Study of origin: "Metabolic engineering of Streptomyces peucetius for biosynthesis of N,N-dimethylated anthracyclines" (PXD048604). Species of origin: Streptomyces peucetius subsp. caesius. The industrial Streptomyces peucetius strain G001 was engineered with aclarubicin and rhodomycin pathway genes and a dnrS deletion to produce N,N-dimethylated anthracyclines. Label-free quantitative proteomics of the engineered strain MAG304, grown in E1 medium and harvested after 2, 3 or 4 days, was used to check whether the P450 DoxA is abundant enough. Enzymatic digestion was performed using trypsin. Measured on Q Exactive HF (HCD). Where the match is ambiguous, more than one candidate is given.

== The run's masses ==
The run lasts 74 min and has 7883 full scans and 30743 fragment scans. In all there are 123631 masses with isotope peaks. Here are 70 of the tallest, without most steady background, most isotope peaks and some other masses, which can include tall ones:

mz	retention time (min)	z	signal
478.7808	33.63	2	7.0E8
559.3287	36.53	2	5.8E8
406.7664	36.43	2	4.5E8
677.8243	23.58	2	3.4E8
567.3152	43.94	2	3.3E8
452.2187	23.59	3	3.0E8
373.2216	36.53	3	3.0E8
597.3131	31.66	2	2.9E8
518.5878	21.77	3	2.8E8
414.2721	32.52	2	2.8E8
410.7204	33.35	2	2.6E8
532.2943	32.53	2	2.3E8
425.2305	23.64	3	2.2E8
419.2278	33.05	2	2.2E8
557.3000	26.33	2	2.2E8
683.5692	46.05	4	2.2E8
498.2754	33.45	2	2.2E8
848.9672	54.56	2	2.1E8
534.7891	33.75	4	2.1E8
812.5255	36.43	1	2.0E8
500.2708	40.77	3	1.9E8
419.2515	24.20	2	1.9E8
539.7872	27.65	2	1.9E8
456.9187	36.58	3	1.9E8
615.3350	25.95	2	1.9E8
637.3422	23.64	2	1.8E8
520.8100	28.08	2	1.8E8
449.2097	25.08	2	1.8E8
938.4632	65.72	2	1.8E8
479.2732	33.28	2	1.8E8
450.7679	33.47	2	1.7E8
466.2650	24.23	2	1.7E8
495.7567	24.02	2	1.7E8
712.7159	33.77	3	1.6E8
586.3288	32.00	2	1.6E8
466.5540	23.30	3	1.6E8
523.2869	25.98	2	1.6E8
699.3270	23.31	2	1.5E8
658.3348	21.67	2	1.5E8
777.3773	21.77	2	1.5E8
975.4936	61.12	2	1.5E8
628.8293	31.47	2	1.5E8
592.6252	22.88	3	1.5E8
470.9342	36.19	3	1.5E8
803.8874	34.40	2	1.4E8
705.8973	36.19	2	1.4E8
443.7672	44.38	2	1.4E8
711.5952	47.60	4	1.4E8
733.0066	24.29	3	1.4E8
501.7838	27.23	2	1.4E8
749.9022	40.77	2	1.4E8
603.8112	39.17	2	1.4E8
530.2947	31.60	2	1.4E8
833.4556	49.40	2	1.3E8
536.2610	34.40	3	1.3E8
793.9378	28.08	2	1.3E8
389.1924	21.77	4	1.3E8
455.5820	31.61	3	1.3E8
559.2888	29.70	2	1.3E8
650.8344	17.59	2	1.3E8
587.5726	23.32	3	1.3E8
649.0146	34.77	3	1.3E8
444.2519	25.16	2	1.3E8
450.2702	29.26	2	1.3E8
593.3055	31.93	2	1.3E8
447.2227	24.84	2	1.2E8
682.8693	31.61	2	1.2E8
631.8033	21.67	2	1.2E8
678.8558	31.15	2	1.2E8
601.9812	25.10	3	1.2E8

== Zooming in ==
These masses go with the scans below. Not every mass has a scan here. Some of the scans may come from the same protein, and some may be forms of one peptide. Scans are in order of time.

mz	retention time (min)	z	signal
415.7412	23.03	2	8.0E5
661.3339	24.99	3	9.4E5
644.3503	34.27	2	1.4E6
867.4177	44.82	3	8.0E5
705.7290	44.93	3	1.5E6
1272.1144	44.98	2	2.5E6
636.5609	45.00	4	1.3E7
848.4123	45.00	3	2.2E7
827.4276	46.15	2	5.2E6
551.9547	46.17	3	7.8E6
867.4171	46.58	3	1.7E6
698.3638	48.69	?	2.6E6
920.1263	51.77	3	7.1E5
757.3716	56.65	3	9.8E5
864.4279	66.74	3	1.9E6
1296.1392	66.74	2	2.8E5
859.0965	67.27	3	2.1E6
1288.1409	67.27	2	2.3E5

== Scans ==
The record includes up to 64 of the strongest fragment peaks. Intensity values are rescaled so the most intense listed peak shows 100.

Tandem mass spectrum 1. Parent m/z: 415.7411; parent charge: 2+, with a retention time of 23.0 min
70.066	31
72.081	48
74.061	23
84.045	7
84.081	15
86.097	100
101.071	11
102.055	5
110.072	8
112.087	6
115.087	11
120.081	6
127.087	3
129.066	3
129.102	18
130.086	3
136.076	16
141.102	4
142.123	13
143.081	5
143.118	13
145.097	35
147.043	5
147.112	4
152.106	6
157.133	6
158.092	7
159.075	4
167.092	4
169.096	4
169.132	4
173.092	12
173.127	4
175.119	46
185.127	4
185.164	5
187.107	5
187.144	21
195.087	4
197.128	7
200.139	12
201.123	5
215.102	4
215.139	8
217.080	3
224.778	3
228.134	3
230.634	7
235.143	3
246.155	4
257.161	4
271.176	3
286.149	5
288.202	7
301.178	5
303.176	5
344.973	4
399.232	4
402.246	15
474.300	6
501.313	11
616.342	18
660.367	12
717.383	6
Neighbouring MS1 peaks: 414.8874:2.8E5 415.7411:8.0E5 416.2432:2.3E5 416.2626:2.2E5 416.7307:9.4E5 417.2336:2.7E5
Assignments: 72.081: imm V, 74.061: imm T, 84.045: imm Q-NH3, 86.097: imm L/I, 101.071: imm Q, 112.087: imm R-NH3, 158.092: y1-NH3, 175.119: y1, 187.107: int(DV-CO), 187.144: a2, 197.128: b2-H2O, 200.139: int(VQ-CO), 215.102: int(DV), 215.139: b2, 217.080: int(TD), 228.134: int(VQ), 286.149: y2-NH3, 303.176: y2, 402.246: y3, 501.313: y4, 616.342: y5, 717.383: y6
Possible sequences:
1. LTDVVQR, 95%

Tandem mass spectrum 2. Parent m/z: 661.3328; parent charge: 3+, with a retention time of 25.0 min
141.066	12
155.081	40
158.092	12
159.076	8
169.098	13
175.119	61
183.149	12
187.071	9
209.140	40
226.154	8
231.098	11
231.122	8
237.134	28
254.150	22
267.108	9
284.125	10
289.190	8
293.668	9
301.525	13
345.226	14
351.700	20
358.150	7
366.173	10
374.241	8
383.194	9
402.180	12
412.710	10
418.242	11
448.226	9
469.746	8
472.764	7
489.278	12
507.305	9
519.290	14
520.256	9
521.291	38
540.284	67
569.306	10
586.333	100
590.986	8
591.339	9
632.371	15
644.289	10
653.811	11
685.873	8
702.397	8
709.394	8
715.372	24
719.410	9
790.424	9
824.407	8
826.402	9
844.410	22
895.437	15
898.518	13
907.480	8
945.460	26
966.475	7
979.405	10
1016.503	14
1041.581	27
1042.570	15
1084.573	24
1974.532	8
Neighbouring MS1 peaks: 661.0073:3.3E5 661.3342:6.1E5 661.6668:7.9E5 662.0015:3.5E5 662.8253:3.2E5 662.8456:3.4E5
Assignments: 158.092: y1-NH3, 175.119: y1, 293.668: y6 2+, 412.710: b8 2+, 418.242: y4, 448.226: b9 2+, 489.278: y5, 507.305: b5, 569.306: y6-NH3, 586.333: y6, 715.372: y7, 824.407: b8, 826.402: y8-H2O, 844.410: y8, 895.437: b9, 945.460: y9, 966.475: b10, 1016.503: y10
Possible sequences:
1. KHAAVMADAAATEEPAATAR, 99%

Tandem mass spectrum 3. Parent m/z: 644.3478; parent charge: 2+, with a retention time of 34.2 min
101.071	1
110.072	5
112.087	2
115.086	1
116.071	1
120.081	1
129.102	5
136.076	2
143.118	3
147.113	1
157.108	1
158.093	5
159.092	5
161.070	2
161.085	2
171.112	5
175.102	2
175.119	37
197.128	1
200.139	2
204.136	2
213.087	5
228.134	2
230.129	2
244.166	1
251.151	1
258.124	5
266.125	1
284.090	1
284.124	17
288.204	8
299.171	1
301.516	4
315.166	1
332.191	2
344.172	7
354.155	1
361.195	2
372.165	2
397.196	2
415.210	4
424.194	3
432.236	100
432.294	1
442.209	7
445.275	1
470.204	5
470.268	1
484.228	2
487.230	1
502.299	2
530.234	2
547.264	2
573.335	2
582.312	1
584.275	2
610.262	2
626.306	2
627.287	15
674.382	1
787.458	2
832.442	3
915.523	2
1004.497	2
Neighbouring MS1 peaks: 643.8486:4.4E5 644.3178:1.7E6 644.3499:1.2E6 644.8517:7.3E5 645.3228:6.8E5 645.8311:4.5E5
Assignments: 101.071: imm Q, 129.102: y1-H2O, 143.118: a2, 147.113: y1, 171.112: b2, 204.136: y2, 315.166: y3-NH3, 332.191: y3, 445.275: y4, 502.299: y5, 573.335: y6, 674.382: y7, 832.442: y9, 1004.497: y11
Possible sequences:
1. LGLGDGTTAGIQGK, 90%

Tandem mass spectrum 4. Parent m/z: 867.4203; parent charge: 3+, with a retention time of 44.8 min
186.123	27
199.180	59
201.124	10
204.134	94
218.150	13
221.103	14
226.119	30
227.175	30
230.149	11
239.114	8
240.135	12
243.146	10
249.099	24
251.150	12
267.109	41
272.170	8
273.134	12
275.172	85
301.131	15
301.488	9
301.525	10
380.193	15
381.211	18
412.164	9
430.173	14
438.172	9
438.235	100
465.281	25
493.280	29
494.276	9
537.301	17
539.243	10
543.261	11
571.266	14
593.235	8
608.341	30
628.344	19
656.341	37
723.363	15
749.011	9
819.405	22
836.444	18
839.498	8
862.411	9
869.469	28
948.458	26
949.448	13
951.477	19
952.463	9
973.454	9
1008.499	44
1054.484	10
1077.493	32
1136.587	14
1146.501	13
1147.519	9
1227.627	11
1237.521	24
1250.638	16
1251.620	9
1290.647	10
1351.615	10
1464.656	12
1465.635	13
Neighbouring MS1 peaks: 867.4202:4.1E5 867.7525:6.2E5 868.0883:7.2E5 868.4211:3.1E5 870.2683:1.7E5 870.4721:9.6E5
Assignments: no assignments
Possible sequences: no confident match

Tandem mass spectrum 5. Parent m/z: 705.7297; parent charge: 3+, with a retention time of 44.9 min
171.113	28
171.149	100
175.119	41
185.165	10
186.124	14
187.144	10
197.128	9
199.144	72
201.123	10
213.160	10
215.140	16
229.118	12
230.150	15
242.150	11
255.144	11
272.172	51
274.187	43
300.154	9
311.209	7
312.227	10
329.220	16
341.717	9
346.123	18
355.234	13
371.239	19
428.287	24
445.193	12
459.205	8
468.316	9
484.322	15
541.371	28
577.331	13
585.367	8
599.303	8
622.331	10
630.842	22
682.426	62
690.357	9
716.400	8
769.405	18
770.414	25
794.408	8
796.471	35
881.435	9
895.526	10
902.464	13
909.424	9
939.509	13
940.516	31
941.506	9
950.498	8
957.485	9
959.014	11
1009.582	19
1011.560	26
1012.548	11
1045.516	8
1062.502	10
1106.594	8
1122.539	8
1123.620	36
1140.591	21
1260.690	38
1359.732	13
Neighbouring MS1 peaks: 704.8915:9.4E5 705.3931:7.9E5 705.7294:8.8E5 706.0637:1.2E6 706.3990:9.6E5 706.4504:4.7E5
Assignments: 171.149: a2, 175.119: y1, 185.165: int(VI-CO), 186.124: y3 2+, 187.144: int(IT-CO), 197.128: int(VP), 199.144: b2, 213.160: int(VI), 215.140: int(IT), 255.144: y2-NH3, 272.172: y2, 312.227: b3, 341.717: y6 2+, 346.123: int(TED), 371.239: y3, 445.193: int(TEDV), 459.205: int(ITED), 484.322: y4, 585.367: y5, 622.331: y11-NH3 2+, 630.842: y11 2+, 682.426: y6, 796.471: y7, 895.526: y8, 902.464: y16 2+, 950.498: y17-NH3 2+, 959.014: y17 2+, 1009.582: y9, 1106.594: b10, 1123.620: y10, 1260.690: y11, 1359.732: y12
Possible sequences:
1. VVITEDVVHNNVNPTLVPR, 90%

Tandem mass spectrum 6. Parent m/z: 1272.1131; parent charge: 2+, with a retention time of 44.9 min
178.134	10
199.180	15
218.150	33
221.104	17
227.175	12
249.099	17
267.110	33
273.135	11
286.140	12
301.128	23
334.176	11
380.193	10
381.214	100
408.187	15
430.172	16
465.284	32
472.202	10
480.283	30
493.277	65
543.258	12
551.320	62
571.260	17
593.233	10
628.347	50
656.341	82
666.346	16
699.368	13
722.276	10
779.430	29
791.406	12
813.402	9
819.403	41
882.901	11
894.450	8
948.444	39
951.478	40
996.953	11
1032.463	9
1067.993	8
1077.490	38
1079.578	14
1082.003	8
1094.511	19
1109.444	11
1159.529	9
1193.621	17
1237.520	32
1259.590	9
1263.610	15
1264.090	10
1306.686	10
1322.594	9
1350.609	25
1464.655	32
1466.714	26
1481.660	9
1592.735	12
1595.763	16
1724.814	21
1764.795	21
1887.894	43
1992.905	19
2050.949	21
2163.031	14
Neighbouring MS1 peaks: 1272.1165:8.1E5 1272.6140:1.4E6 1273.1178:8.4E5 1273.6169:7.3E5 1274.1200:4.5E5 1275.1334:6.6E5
Assignments: 199.180: a2, 218.150: y2, 227.175: b2, 249.099: int(EH-H2O), 267.110: int(EH), 273.135: int(HY-CO), 286.140: int(GDL), 301.128: int(HY), 334.176: int(AVY), 380.193: int(LEH), 381.214: y3, 430.172: int(EHY), 465.284: a4, 480.283: y4, 493.277: b4, 543.258: int(LEHY), 551.320: y5, 593.233: int(EHYY), 628.347: a5, 656.341: b5, 666.346: y6, 779.430: y7, 791.406: a6, 819.403: b6, 882.901: b14 2+, 894.450: y8, 948.444: b7, 951.478: y9, 996.953: b16 2+, 1032.463: b17 2+, 1077.490: b8, 1079.578: y10, 1082.003: b18 2+, 1094.511: y18 2+, 1193.621: y11, 1237.520: b9, 1263.610: p-NH3 2+, 1306.686: y12, 1350.609: b10, 1464.655: b11, 1466.714: y13, 1592.735: b12, 1595.763: y14, 1724.814: y15, 1764.795: b14, 1887.894: y16, 1992.905: b16, 2050.949: y17, 2163.031: b18
Possible sequences:
1. LLEHYYEEC(cam)LNKGDLDAVYAK, 99%

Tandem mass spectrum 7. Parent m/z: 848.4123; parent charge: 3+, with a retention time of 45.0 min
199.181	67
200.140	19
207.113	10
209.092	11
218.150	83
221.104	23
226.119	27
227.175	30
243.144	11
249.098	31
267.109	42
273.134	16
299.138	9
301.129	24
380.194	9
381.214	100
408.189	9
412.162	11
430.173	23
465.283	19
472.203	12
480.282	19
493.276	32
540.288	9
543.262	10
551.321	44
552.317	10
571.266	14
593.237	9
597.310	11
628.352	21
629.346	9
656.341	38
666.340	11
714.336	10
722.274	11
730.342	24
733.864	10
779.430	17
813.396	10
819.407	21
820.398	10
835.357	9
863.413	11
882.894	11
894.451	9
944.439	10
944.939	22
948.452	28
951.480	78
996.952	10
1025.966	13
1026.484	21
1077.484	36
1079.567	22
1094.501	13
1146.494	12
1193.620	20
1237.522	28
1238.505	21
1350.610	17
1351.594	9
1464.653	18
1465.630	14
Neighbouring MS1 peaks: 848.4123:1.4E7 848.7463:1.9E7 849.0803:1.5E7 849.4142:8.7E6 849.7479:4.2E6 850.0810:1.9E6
Same neutral mass as scan 6, in a different charge state and at about the same time. Recurring here: that scan's y5, y6, y7, y8, y9, y10, y11 and y18 2+.
Assignments: 199.181: a2, 200.140: y2-H2O, 218.150: y2, 227.175: b2, 243.144: int(NK), 249.098: int(EH-H2O), 267.109: int(EH), 273.134: int(HY-CO), 301.129: int(HY), 380.194: int(LEH), 381.214: y3, 412.162: int(EHY-H2O), 430.173: int(EHY), 465.283: a4, 480.282: y4, 493.276: b4, 540.288: y10 2+, 551.321: y5, 593.237: int(EHYY), 597.310: y11 2+, 656.341: b5, 666.340: y6, 733.864: y13 2+, 779.430: y7, 819.407: b6, 882.894: b14 2+, 894.451: y8, 944.439: y16 2+, 944.939: y16 2+ 13C, 948.452: b7, 951.480: y9, 996.952: b16 2+, 1025.966: y17 2+, 1077.484: b8, 1079.567: y10, 1094.501: y18 2+, 1193.620: y11, 1237.522: b9, 1350.610: b10, 1464.653: b11
Possible sequences:
1. LLEHYYEEC(cam)LNKGDLDAVYAK, 99%

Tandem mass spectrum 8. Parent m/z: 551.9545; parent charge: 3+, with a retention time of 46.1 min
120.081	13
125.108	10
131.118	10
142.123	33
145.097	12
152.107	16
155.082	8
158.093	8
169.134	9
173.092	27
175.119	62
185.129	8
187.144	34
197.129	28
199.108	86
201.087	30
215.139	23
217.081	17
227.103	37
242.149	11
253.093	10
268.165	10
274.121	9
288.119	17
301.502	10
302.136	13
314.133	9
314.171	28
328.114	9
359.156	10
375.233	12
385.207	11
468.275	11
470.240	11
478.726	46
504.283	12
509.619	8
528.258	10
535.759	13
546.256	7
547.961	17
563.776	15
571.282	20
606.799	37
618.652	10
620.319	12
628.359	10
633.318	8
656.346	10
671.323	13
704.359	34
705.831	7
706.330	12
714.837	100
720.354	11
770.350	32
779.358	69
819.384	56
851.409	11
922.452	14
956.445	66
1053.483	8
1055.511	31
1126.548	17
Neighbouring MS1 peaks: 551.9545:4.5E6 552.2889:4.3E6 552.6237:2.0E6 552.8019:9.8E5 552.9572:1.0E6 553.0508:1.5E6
Assignments: 158.093: y1-NH3, 175.119: y1, 187.144: a2, 197.129: b2-H2O, 215.139: b2, 268.165: b3-H2O, 302.136: int(TAE), 314.171: int(AEL), 375.233: y3, 385.207: int(AELA), 478.726: y8 2+, 504.283: y4, 528.258: y9 2+, 563.776: y10 2+, 620.319: y11 2+, 633.318: y5, 704.359: y6, 720.354: y13 2+, 819.384: y7, 956.445: y8, 1055.511: y9, 1126.548: y10
Possible sequences:
1. LTAELAVHDAEESLR, 99%

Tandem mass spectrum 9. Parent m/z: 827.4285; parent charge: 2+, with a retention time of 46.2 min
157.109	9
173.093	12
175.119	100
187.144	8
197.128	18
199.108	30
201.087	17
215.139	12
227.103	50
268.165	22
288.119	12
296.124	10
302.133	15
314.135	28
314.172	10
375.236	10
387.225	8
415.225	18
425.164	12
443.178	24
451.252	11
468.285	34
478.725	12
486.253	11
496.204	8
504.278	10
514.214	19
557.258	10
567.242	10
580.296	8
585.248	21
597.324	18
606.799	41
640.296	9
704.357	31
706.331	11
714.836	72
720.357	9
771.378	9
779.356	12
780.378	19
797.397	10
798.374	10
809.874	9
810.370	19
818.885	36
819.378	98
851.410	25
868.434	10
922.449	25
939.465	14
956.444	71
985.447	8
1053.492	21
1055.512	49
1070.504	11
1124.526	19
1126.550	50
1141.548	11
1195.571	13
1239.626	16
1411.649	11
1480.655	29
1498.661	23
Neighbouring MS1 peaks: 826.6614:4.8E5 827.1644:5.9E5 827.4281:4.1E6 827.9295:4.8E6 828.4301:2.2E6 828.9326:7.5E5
The same neutral mass as scan 8, in a different charge state and at about the same time. Shared peaks include scan 8's y4, y6, y7, y8, y8 2+, y9, y10 and y13 2+.
Assignments: 157.109: y1-H2O, 175.119: y1, 187.144: a2, 197.128: b2-H2O, 215.139: b2, 268.165: b3-H2O, 302.133: int(TAE), 314.172: int(AEL), 375.236: y3, 478.725: y8 2+, 504.278: y4, 704.357: y6, 720.357: y13 2+, 819.378: y7, 956.444: y8, 1055.512: y9, 1126.550: y10, 1239.626: y11
Possible sequences:
1. LTAELAVHDAEESLR, 99%

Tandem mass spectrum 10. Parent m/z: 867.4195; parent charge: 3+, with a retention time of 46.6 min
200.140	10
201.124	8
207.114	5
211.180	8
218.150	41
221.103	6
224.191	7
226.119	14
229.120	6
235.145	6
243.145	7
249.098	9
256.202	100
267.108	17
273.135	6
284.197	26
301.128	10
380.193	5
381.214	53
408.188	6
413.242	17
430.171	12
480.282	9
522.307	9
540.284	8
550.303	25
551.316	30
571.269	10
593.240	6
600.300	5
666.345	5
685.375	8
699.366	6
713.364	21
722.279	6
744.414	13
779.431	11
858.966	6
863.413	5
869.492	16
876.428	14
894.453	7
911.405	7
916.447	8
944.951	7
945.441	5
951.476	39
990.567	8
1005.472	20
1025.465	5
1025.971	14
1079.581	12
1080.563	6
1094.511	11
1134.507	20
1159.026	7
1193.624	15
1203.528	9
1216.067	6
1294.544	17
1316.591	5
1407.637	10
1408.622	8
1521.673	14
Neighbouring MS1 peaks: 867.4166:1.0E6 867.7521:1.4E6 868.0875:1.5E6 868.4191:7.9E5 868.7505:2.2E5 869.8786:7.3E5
Compared with scan 7, the neutral mass is about 57.02 Da heavier. Recurring here: scan 7's y7, y8, y9, y10, y10 2+, y11, y17 2+ and y18 2+. Moved by the same mass: that scan's b2 to 284.197, b4 to 550.303, b5 to 713.364, b6 to 876.428, b7 to 1005.472.
Assignments: 200.140: y2-H2O, 201.124: y2-NH3, 218.150: y2, 229.120: int(DL), 243.145: int(NK), 249.098: int(EH-H2O), 256.202: a2, 267.108: int(EH), 273.135: int(HY-CO), 284.197: b2, 301.128: int(HY), 380.193: int(LEH), 381.214: y3, 413.242: b3, 430.171: int(EHY), 480.282: y4, 522.307: a4, 540.284: y10 2+, 550.303: b4, 551.316: y5, 593.240: int(EHYY), 666.345: y6, 713.364: b5, 779.431: y7, 876.428: b6, 894.453: y8, 911.405: b14 2+, 951.476: y9, 1005.472: b7, 1025.465: b16 2+, 1025.971: y17 2+, 1079.581: y10, 1094.511: y18 2+, 1134.507: b8, 1159.026: y19 2+, 1193.624: y11, 1294.544: b9, 1407.637: b10, 1521.673: b11
Possible sequences:
1. (cam)-LLEHYYEEC(cam)LNKGDLDAVYAK, 65%

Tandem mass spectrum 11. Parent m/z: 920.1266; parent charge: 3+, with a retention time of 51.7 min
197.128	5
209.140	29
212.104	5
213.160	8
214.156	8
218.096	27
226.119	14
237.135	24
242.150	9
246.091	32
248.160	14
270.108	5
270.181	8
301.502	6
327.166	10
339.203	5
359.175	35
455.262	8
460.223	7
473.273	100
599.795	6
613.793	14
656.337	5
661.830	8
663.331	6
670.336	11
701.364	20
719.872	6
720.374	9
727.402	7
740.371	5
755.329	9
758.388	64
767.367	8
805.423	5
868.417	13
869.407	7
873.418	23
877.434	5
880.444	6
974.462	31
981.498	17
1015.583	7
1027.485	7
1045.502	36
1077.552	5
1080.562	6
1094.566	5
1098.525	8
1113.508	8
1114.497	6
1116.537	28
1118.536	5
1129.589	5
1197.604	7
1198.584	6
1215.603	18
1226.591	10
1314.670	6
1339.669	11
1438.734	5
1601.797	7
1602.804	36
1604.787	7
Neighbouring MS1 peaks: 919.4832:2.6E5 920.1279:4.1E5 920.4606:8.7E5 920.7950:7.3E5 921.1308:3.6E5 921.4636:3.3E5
Assignments: no assignments
Possible sequences: unidentified

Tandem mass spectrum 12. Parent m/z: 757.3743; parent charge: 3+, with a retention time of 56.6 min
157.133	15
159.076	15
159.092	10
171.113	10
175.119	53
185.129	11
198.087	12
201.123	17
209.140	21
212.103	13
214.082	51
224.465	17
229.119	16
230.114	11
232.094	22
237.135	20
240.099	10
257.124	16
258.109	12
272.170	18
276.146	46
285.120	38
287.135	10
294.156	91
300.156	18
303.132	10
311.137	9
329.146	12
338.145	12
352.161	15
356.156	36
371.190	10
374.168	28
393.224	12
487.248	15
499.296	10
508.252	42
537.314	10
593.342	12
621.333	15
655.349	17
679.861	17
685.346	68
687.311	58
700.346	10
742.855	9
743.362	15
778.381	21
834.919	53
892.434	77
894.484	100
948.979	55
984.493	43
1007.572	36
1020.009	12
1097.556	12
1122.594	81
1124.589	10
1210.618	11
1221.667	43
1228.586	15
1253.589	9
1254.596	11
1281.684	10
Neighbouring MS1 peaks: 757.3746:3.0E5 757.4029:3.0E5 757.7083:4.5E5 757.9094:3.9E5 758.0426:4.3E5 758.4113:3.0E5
Assignments: 157.133: int(AI-CO), 159.076: int(SA), 171.113: int(VA), 175.119: y1, 185.129: int(AI), 201.123: int(ID-CO), 212.103: int(SAA-H2O), 214.082: b3-H2O, 229.119: int(ID), 230.114: int(SAA), 232.094: b3, 285.120: b4-H2O, 287.135: y2-NH3, 300.156: int(AID), 303.132: b4, 356.156: b5-H2O, 371.190: int(AAID), 374.168: b5, 487.248: b6, 685.346: y12 2+, 687.311: y5, 742.855: y13 2+, 743.362: y13 2+ 13C, 778.381: y14 2+, 834.919: y15 2+, 892.434: y16 2+, 948.979: y17 2+, 984.493: y18 2+, 1020.009: y19 2+, 1253.589: y11-NH3, 1254.596: y11-NH3 13C
Possible sequences:
1. SGSAAIDLADVAAGRLDGYYER, 90%
Probably mixed in: GVHVDIPLQAYFR, charge 2, m/z 757.91; its peaks: 294.156: b3, 393.224: b4, 508.252: b5, 621.333: b6, 894.484: y7, 1007.572: y8, 1122.594: y9, 1221.667: y10

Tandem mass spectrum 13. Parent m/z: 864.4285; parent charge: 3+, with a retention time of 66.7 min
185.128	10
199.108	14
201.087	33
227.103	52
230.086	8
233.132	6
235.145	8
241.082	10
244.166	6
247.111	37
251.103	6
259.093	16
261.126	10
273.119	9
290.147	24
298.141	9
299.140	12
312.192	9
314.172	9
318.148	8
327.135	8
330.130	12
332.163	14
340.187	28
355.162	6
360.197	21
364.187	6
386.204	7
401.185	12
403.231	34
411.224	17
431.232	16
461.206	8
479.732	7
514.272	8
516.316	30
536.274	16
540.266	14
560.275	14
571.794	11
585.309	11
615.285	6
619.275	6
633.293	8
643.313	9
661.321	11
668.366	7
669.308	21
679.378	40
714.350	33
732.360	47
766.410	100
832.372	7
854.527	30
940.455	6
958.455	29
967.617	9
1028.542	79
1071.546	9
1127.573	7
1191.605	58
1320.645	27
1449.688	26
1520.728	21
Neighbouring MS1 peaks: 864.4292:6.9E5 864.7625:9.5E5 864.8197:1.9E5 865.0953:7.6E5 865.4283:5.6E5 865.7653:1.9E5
Assignments: 185.128: int(IA), 199.108: int(PE-CO), 201.087: int(AE), 227.103: int(PE), 233.132: int(M(ox)I-CO), 241.082: int(EE-H2O), 247.111: b2, 251.103: int(SY), 259.093: int(EE), 261.126: int(M(ox)I), 273.119: y2-NH3, 290.147: y2, 298.141: int(APE), 299.140: int(YY-CO), 314.172: int(IAE), 327.135: int(YY), 330.130: int(AEE), 332.163: int(M(ox)IA), 340.187: int(PEI), 360.197: b3, 364.187: int(SYL), 386.204: y3-NH3, 403.231: y3, 411.224: int(APEI), 431.232: b4, 461.206: int(M(ox)IAE), 516.316: y4, 540.266: int(PEIAE), 560.275: b5, 643.313: b6-H2O, 661.321: b6, 668.366: b7-CH4SO, 669.308: int(PEIAEE), 679.378: y5, 714.350: b7-H2O, 732.360: b7, 766.410: y6, 958.455: b9, 1028.542: y8, 1071.546: b10, 1191.605: y9, 1320.645: y10, 1449.688: y11, 1520.728: y12
Possible sequences:
1. VM(ox)IAETAPEIAEEYYVSYLLDR, 99%

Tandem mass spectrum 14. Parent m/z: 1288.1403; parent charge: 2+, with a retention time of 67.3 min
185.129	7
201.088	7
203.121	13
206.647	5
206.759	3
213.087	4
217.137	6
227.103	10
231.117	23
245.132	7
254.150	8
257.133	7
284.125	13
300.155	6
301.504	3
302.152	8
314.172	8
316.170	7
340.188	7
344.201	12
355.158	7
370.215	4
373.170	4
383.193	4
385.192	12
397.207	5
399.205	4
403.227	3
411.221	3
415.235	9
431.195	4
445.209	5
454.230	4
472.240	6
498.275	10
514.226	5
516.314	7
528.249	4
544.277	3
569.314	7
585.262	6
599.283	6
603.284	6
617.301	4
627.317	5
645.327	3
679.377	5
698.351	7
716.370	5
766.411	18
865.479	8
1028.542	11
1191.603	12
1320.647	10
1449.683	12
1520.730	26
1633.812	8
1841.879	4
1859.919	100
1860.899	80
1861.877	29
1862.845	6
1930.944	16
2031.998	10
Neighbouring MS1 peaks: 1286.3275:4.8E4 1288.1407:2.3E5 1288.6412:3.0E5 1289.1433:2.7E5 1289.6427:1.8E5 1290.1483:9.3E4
Relative to scan 13, the neutral mass is about 16.00 Da lighter. Shared peaks include that scan's y4, y5, y6, y8, y9, y10, y11 and y12. Moved by the same mass: scan 13's b2 to 231.117, b3 to 344.201, b4 to 415.235, b5 to 544.277, b6 to 645.327.
Assignments: 185.129: int(IA), 201.088: int(AE), 203.121: a2, 217.137: int(MI-CO), 227.103: int(PE), 231.117: b2, 245.132: int(MI), 314.172: int(IAE), 316.170: int(MIA), 340.188: int(PEI), 344.201: b3, 373.170: int(AETA), 403.227: y3, 411.221: int(APEI), 415.235: b4, 445.209: int(MIAE), 516.314: y4, 544.277: b5, 627.317: b6-H2O, 645.327: b6, 679.377: y5, 698.351: b7-H2O, 716.370: b7, 766.411: y6, 865.479: y7, 1028.542: y8, 1191.603: y9, 1320.647: y10, 1449.683: y11, 1520.730: y12, 1633.812: y13, 1859.919: y15, 1930.944: y16, 2031.998: y17
Possible sequences:
1. VMIAETAPEIAEEYYVSYLLDR, 99%

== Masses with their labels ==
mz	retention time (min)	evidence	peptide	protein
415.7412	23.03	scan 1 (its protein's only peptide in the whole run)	LTDVVQR	Signal transduction histidine-protein kinase/phosphatase MprB (A0ABY6I655) (rests on one peptide)
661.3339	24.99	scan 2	KHAAVMADAAATEEPAATAR	-
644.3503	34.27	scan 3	LGLGDGTTAGIQGK	-
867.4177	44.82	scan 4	unlabelled	-
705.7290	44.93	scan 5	VVITEDVVHNNVNPTLVPR	clpX
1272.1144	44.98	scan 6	LLEHYYEEC(cam)LNKGDLDAVYAK	-
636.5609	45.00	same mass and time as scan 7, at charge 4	LLEHYYEEC(cam)LNKGDLDAVYAK	-
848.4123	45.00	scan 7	LLEHYYEEC(cam)LNKGDLDAVYAK	-
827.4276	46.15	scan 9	LTAELAVHDAEESLR	-
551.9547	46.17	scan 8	LTAELAVHDAEESLR	-
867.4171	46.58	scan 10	(cam)-LLEHYYEEC(cam)LNKGDLDAVYAK (uncertain)	-
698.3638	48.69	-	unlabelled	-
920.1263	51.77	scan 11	unlabelled	-
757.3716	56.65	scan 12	SGSAAIDLADVAAGRLDGYYER	-
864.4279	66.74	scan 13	VM(ox)IAETAPEIAEEYYVSYLLDR	-
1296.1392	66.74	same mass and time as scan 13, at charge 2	VM(ox)IAETAPEIAEEYYVSYLLDR	-
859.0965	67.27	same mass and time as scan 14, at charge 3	VMIAETAPEIAEEYYVSYLLDR	-
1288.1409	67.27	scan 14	VMIAETAPEIAEEYYVSYLLDR	-